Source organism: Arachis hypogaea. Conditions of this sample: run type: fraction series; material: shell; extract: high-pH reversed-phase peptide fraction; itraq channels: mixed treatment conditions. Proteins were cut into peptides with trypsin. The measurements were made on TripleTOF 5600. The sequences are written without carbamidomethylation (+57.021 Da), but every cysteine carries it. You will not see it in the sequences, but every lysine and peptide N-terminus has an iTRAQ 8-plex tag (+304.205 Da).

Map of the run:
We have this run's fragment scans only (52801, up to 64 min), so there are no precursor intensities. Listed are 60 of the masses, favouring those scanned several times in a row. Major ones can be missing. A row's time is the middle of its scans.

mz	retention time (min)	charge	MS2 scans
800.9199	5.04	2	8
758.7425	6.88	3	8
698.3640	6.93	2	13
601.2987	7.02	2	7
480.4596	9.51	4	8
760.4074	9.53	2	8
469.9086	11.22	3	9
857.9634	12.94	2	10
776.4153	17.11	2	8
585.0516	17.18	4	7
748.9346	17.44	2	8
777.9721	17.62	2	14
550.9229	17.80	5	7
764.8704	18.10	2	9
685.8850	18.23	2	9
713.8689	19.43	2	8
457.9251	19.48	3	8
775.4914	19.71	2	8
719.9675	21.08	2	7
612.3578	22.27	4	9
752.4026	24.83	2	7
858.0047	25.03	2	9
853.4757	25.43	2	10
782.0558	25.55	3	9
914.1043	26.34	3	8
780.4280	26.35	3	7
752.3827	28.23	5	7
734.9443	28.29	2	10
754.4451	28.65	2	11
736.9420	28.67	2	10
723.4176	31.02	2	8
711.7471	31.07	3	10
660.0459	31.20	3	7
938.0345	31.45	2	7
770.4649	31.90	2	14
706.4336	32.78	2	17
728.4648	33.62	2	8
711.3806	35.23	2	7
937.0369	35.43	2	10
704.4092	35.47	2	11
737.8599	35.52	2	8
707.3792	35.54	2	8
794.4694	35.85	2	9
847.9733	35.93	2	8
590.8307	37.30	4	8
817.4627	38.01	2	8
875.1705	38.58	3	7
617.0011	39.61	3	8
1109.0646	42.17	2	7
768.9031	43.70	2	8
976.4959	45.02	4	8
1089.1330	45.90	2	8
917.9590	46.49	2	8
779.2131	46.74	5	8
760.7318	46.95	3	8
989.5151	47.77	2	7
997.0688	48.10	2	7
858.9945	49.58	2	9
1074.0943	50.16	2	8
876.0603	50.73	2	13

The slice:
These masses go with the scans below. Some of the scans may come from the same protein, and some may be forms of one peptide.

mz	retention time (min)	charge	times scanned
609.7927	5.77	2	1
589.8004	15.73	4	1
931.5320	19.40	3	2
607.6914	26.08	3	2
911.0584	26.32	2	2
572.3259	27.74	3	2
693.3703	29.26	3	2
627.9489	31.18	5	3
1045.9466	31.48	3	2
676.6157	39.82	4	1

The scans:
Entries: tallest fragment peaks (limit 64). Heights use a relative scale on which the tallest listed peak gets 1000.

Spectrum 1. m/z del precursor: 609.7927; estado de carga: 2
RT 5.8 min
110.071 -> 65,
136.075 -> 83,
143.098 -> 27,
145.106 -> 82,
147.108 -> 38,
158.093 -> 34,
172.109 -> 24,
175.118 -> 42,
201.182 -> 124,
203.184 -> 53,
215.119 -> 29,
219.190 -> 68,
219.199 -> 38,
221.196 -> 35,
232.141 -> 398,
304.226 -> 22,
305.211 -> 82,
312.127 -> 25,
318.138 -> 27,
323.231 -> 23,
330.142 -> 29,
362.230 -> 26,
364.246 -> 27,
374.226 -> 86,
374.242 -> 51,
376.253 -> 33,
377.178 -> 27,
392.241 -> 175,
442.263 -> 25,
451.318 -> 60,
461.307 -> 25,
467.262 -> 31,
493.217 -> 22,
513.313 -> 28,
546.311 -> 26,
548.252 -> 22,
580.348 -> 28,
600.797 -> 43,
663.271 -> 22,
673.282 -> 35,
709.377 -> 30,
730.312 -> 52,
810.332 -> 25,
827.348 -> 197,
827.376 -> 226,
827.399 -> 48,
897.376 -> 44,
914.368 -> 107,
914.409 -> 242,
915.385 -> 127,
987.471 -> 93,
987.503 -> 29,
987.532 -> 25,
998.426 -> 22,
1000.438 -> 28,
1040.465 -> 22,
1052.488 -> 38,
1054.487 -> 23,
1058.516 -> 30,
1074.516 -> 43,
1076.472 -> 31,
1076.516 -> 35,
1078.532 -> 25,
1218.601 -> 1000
Call: SPGYYDGR, confident
Protein: Ribulose bisphosphate carboxylase small subunit, chloroplastic (RBCS, A0A444X9E1)
Fragment assignments:
136.075: immonium Y
158.093: y1-NH3
175.118: y1
232.141: y2
305.211: intact tag
330.142: y3-NH3
364.246: a1
392.241: b1
461.307: a2
546.311: b3
600.797: prec-H2O++
673.282: y5
709.377: b4
730.312: y6
810.332: y7-NH3
827.376: y7
987.471: b6
1218.601: prec

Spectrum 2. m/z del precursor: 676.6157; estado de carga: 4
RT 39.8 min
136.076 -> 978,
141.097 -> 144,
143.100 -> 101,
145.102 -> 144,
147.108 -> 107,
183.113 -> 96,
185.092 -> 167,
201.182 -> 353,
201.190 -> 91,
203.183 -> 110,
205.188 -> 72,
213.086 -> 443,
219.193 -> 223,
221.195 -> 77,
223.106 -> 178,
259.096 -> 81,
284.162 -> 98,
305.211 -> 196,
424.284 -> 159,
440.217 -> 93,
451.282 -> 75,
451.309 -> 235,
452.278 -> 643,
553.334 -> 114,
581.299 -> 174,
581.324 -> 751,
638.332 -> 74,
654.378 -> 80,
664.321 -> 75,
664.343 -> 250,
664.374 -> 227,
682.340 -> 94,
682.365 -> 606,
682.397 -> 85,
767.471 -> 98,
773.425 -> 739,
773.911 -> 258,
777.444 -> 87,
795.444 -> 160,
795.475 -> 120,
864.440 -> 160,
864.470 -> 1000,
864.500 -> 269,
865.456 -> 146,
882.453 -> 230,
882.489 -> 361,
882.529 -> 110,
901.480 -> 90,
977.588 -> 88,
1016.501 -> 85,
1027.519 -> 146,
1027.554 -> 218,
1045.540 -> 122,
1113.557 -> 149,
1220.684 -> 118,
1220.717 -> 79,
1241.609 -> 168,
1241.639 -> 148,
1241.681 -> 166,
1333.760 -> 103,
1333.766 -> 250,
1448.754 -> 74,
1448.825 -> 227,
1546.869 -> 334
Call: FETLSYLPDLNEEQLRK, confident
Protein: Ribulose bisphosphate carboxylase small subunit, chloroplastic (RBCS, A0A444X9E1)
Fragment assignments:
136.076: immonium Y
185.092: int PD-CO
213.086: int PD
305.211: intact tag
424.284: a1
451.309: y1
452.278: b1
553.334: a2
581.324: b2
654.378: a3
682.365: b3
773.425: y10++
777.444: b4-H2O
795.444: b4
864.470: b5-H2O
882.489: b5
977.588: y5
1027.554: b6-H2O
1045.540: b6
1220.684: y7
1333.766: y8

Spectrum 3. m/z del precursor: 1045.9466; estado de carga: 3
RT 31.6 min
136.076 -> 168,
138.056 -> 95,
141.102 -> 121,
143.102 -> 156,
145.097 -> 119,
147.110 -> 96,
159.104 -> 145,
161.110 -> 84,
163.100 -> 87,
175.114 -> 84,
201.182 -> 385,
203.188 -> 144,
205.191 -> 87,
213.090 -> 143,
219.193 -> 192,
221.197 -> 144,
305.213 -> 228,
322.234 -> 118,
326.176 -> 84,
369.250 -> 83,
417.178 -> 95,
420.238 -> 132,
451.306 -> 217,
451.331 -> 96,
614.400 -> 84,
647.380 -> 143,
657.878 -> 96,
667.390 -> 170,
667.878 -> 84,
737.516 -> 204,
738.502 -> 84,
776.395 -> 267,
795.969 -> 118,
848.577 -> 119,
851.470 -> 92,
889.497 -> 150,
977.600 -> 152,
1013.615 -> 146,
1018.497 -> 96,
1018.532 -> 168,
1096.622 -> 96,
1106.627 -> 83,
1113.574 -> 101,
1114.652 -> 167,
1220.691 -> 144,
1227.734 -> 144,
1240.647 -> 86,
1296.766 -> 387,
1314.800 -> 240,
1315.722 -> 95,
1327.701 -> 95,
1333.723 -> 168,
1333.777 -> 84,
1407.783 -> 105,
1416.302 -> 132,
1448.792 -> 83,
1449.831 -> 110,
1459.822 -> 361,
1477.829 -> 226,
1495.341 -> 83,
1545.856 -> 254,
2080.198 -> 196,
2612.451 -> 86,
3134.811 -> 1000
Against scan 2, the neutral mass is about 432.38 Da heavier. Shared peaks include scan 2's y5, y7 and y8.
Call: KFETLSYLPDLNEEQLRK, confident
Protein: Ribulose bisphosphate carboxylase small subunit, chloroplastic (RBCS, A0A444X9E1)
Fragment assignments:
136.076: immonium Y
305.213: intact tag
667.390: y8++
737.516: b1
795.969: b8++
848.577: y4
977.600: y5
1013.615: b3
1106.627: y6
1114.652: b4
1220.691: y7
1227.734: b5
1296.766: b6-H2O
1314.800: b6
1333.777: y8
1448.792: y9
1459.822: b7-H2O
1477.829: b7
1545.856: y10

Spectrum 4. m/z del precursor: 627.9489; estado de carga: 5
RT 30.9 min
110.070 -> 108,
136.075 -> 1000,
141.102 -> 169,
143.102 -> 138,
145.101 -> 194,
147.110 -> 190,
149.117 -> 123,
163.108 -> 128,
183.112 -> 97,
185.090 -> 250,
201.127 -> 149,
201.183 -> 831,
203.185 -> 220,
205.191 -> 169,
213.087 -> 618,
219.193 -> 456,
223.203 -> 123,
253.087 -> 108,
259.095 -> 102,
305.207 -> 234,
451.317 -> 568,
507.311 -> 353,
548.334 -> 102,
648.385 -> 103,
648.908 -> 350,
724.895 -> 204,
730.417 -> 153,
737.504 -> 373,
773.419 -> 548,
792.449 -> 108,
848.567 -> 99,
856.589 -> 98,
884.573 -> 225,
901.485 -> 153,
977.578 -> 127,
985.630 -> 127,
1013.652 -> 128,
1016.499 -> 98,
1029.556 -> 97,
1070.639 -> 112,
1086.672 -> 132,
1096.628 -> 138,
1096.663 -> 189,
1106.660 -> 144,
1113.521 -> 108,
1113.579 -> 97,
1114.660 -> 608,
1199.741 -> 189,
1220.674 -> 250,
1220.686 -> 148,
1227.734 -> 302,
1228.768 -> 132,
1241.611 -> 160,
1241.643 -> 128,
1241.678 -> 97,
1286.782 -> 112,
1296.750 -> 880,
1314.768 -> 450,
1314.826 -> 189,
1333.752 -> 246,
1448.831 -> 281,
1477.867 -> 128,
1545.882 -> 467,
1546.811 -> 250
Same neutral mass as scan 3, in a different charge state. The peaks in common include that scan's b1, b4, b5, y4, y5, y7, y8 and y10.
Call: KFETLSYLPDLNEEQLRK, confident
Protein: Ribulose bisphosphate carboxylase small subunit, chloroplastic (RBCS, A0A444X9E1)
Fragment assignments:
136.075: immonium Y
185.090: int PD-CO
213.087: int PD
305.207: intact tag
451.317: y1
507.311: b3++
724.895: y9++
730.417: b7-H2O++
737.504: b1
773.419: y10++
848.567: y4
856.589: a2
884.573: b2
977.578: y5
985.630: a3
1086.672: a4
1096.663: b4-H2O
1106.660: y6
1114.660: b4
1220.686: y7
1227.734: b5
1286.782: a6
1296.750: b6-H2O
1314.768: b6
1333.752: y8
1477.867: b7
1545.882: y10

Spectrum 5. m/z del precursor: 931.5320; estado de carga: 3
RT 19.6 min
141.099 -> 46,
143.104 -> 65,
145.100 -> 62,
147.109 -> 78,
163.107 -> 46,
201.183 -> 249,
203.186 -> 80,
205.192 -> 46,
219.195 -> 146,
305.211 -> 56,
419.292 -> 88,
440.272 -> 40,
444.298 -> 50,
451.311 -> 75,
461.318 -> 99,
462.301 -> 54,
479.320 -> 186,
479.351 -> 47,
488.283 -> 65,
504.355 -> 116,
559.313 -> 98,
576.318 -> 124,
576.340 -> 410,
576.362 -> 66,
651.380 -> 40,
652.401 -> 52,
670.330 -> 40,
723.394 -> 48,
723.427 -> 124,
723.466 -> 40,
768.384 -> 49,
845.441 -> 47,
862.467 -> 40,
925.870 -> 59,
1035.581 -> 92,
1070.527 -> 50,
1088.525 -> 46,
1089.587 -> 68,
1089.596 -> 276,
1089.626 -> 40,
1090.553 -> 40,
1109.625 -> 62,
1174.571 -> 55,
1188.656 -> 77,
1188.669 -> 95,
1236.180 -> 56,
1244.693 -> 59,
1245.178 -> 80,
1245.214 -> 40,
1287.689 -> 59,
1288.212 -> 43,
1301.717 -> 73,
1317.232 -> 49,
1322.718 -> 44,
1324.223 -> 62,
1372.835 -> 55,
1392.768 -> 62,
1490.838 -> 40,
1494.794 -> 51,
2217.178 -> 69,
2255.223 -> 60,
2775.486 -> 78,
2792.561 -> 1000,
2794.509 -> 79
Call: NIRMANLAIVCSHTVNGVSK, tentative; or EAFAIAQNMSNLRHLQLVK at M+1, doubtful
The fragments do not clearly separate these candidates.
Protein: Alpha-1,4 glucan phosphorylase (Ahy_A10g051124, A0A445BBM4), if the peptide is right
Fragment assignments for the first candidate:
305.211: intact tag
451.311: y1
504.355: a2
651.380: b9++
1188.669: b8
2255.223: b18
2792.561: prec

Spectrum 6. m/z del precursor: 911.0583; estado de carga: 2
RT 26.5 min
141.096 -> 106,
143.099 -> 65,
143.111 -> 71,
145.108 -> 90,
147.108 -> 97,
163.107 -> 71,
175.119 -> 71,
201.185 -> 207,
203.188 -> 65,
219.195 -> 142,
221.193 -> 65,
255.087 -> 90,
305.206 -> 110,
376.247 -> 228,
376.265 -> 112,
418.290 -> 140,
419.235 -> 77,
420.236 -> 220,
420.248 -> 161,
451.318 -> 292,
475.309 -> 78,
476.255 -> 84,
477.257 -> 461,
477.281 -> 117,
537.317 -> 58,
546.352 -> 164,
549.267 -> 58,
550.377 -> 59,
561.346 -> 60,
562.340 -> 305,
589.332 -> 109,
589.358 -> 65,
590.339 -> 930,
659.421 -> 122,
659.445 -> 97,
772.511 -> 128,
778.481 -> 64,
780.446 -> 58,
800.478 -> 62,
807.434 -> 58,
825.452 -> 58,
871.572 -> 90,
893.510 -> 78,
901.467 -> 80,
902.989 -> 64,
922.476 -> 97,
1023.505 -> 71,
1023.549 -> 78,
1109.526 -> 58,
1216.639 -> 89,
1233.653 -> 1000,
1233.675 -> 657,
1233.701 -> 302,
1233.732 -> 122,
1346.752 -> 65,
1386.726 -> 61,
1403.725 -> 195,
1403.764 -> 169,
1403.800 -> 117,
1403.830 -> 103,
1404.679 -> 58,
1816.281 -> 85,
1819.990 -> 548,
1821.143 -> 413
Call: AVALIVGDNNVK, fairly confident
Protein: Superoxide dismutase [Cu-Zn] (Ahy_B10g106154, A0A444XAB7)
Fragment assignments:
376.247: b1
451.318: y1
475.309: b2
546.352: b3
550.377: y2
659.445: b4
772.511: b5
778.481: y4
871.572: b6
893.510: y5

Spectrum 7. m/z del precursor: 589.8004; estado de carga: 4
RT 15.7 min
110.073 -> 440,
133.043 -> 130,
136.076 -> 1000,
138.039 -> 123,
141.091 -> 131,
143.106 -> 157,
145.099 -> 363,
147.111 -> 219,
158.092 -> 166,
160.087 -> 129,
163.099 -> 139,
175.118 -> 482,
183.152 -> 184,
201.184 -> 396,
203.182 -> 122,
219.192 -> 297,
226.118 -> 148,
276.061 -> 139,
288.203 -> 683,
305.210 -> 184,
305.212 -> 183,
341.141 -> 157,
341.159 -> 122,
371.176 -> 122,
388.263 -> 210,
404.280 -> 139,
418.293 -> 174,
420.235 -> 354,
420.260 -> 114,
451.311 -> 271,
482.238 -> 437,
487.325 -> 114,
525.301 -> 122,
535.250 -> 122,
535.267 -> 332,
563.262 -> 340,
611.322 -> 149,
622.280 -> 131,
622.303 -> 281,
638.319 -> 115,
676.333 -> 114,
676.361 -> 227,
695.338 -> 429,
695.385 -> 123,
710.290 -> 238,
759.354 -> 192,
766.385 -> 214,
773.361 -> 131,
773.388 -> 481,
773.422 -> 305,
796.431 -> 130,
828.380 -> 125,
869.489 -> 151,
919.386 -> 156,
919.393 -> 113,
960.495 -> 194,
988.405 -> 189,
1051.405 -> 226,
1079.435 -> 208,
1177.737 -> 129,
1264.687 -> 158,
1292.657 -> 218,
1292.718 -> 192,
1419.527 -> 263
Call: YGSEGGRPLALGQAGGVGYSR, fairly confident
Protein: Eukaryotic translation initiation factor 3 subunit C (Ahy_A06g026922, A0A445CM22)
Fragment assignments:
136.076: immonium Y
158.092: y1-NH3
175.118: y1
305.212: intact tag
482.238: y4
525.301: b2
611.322: b9++
638.319: y6
695.338: y7
766.385: y8

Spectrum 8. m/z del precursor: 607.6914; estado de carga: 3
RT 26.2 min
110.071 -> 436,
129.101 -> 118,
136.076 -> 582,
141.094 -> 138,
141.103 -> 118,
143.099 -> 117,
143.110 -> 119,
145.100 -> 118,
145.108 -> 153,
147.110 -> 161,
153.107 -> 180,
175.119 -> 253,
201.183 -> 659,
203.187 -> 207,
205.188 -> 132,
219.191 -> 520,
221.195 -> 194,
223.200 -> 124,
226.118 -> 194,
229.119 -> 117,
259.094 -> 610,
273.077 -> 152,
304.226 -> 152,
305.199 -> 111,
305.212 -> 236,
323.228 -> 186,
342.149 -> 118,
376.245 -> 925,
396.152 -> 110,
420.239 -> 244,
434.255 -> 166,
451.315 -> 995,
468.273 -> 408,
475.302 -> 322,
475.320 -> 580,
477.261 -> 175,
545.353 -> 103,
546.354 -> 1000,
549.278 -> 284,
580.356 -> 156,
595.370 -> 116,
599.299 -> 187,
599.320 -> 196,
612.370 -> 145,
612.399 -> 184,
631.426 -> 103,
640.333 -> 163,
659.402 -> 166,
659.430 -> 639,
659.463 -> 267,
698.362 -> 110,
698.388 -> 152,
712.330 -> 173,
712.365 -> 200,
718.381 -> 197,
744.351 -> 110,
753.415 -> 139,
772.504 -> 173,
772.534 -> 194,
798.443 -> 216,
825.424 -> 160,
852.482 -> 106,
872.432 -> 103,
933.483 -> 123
The same neutral mass as scan 6, in a different charge state and at about the same time. Recurring here: that scan's b1, b2, b3, b4 and y1.
Call: AVALIVGDNNVK, confident
Protein: Superoxide dismutase [Cu-Zn] (Ahy_B10g106154, A0A444XAB7)
Fragment assignments:
305.212: intact tag
376.245: b1
451.315: y1
475.320: b2
546.354: b3
659.430: b4
772.534: b5
933.483: y6-NH3

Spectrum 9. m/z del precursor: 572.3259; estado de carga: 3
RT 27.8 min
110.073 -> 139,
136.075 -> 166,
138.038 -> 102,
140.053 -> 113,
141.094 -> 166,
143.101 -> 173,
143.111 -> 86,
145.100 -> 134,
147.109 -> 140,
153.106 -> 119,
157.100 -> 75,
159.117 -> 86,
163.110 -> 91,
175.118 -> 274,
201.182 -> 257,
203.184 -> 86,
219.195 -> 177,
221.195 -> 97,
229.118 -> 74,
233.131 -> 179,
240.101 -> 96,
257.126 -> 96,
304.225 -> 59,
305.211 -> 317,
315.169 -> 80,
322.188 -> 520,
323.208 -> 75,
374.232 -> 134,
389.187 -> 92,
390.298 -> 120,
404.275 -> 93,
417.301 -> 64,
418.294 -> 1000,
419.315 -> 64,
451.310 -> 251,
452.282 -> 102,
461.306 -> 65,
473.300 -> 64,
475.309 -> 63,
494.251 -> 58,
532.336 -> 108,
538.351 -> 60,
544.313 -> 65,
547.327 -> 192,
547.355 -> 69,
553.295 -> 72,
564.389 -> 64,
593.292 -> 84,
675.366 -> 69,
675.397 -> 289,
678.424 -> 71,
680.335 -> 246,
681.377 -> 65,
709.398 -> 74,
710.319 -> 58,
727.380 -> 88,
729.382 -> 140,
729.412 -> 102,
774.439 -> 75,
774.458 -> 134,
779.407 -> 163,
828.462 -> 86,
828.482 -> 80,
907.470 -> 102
Call: IEQVIVGQAAVQR, confident
Protein: Peptidase M20 dimerisation domain-containing protein (Ahy_A09g046334, A0A445BPI3)
Fragment assignments:
175.118: y1
305.211: intact tag
390.298: a1
418.294: b1
544.313: y5
547.327: b2
675.397: b3
729.412: y7
774.458: b4
828.462: y8

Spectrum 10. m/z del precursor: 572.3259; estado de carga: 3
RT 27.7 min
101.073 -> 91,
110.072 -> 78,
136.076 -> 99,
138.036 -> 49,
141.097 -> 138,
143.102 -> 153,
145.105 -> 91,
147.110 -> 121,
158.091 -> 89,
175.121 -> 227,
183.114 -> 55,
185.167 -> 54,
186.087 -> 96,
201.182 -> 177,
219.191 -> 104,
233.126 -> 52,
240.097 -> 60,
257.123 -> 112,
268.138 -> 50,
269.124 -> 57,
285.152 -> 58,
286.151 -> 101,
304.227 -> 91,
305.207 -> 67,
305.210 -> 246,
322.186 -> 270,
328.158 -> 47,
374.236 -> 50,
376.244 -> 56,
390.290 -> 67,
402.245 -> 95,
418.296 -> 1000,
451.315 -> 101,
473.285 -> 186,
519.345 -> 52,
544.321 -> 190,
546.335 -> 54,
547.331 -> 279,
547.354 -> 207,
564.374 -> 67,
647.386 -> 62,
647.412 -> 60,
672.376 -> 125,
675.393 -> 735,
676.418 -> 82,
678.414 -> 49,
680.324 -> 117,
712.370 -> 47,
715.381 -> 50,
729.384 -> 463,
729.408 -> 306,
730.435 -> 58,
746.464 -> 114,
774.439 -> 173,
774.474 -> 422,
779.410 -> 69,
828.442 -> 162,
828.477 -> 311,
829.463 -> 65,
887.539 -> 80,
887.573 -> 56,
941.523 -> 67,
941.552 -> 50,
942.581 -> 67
The same precursor as scan 9 and at about the same time. Shared peaks include scan 9's b1, b2, b3, b4, y1, y5, y7 and y8.
Call: IEQVIVGQAAVQR, confident
Protein: Peptidase M20 dimerisation domain-containing protein (Ahy_A09g046334, A0A445BPI3)
Fragment assignments:
158.091: y1-NH3
175.121: y1
186.087: int GQ
257.123: int GQA
286.151: y2-NH3
305.210: intact tag
328.158: int GQAA
402.245: y3
418.296: b1
473.285: y4
519.345: a2
544.321: y5
547.331: b2
647.412: a3
672.376: y6
675.393: b3
712.370: y7-NH3
729.408: y7
774.474: b4
828.477: y8
887.539: b5
941.552: y9

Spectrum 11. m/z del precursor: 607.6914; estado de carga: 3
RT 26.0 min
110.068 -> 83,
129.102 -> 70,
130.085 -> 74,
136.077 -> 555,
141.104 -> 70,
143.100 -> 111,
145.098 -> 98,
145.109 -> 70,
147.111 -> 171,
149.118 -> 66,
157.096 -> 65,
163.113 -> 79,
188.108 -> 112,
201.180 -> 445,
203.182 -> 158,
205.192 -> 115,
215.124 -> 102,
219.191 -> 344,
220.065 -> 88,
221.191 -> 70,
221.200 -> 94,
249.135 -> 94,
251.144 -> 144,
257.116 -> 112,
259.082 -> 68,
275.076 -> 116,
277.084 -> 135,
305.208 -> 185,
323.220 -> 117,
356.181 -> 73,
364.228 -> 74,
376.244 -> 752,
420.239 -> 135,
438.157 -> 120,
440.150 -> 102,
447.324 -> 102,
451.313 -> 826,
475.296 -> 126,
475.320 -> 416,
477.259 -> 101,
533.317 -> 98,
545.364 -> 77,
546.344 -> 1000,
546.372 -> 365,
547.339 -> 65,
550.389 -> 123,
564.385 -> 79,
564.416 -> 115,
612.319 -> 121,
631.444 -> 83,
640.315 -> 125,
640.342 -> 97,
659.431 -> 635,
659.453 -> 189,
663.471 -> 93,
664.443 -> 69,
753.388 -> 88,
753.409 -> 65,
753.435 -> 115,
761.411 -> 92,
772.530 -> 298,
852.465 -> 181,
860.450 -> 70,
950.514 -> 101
The same precursor as scan 8 and at about the same time. The peaks in common include scan 8's b1, b2, b3, b4, b5 and y1.
Call: AVALIVGDNNVK, confident
Protein: Superoxide dismutase [Cu-Zn] (Ahy_B10g106154, A0A444XAB7)
Fragment assignments:
305.208: intact tag
376.244: b1
447.324: a2
451.313: y1
475.320: b2
546.344: b3
550.389: y2
659.431: b4
772.530: b5
950.514: y6

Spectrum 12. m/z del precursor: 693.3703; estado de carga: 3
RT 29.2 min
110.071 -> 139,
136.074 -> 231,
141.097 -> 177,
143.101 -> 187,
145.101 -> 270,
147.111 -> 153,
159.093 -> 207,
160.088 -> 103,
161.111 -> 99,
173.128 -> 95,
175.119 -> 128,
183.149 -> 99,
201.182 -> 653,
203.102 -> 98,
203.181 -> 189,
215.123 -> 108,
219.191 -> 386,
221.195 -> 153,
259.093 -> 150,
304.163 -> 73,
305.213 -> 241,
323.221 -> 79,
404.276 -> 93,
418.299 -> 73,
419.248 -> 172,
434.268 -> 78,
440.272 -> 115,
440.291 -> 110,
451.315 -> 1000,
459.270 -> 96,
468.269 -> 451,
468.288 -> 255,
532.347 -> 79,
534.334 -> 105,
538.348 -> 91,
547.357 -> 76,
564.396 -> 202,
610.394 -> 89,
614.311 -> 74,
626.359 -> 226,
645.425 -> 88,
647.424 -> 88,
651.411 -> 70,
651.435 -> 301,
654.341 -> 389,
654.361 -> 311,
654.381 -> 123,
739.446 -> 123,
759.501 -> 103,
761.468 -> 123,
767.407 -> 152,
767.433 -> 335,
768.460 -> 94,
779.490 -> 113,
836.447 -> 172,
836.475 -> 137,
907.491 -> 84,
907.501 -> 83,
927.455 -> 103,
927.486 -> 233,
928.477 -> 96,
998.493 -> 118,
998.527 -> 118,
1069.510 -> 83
Call: YWLCAATEQSIK, confident
Protein: Uncharacterized protein (Ahy_B05g075272, A0A444Z0X7)
Fragment assignments:
136.074: immonium Y
159.093: immonium W
305.213: intact tag
440.272: a1
451.315: y1
468.269: b1
564.396: y2
626.359: a2
651.435: y3
654.361: b2
739.446: a3
761.468: y4-H2O
767.433: b3
779.490: y4
927.455: b4
998.493: b5

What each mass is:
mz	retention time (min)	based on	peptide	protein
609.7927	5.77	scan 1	SPGYYDGR	RBCS
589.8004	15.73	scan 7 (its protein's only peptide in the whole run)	YGSEGGRPLALGQAGGVGYSR	Eukaryotic translation initiation factor 3 subunit C (A0A445CM22) (rests on one peptide)
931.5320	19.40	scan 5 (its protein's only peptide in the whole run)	NIRMANLAIVCSHTVNGVSK (uncertain)	Alpha-1,4 glucan phosphorylase (A0A445BBM4), if the peptide is right (rests on one peptide)
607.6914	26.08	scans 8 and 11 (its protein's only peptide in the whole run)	AVALIVGDNNVK	Superoxide dismutase [Cu-Zn] (A0A444XAB7) (rests on one peptide)
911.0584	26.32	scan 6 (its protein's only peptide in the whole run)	AVALIVGDNNVK	Superoxide dismutase [Cu-Zn] (A0A444XAB7) (rests on one peptide)
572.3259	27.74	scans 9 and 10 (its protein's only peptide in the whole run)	IEQVIVGQAAVQR	Peptidase M20 dimerisation domain-containing protein (A0A445BPI3) (rests on one peptide)
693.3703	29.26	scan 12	YWLCAATEQSIK	Uncharacterized protein (A0A444Z0X7)
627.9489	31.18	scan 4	KFETLSYLPDLNEEQLRK	RBCS
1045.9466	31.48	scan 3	KFETLSYLPDLNEEQLRK	RBCS
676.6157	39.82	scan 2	FETLSYLPDLNEEQLRK	RBCS

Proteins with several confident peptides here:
- Scans 1, 2, 3 and 4: 3 peptides of Ribulose bisphosphate carboxylase small subunit, chloroplastic (RBCS, A0A444X9E1). These scans cover residues 69-86 and 116-123 of its 181 residues.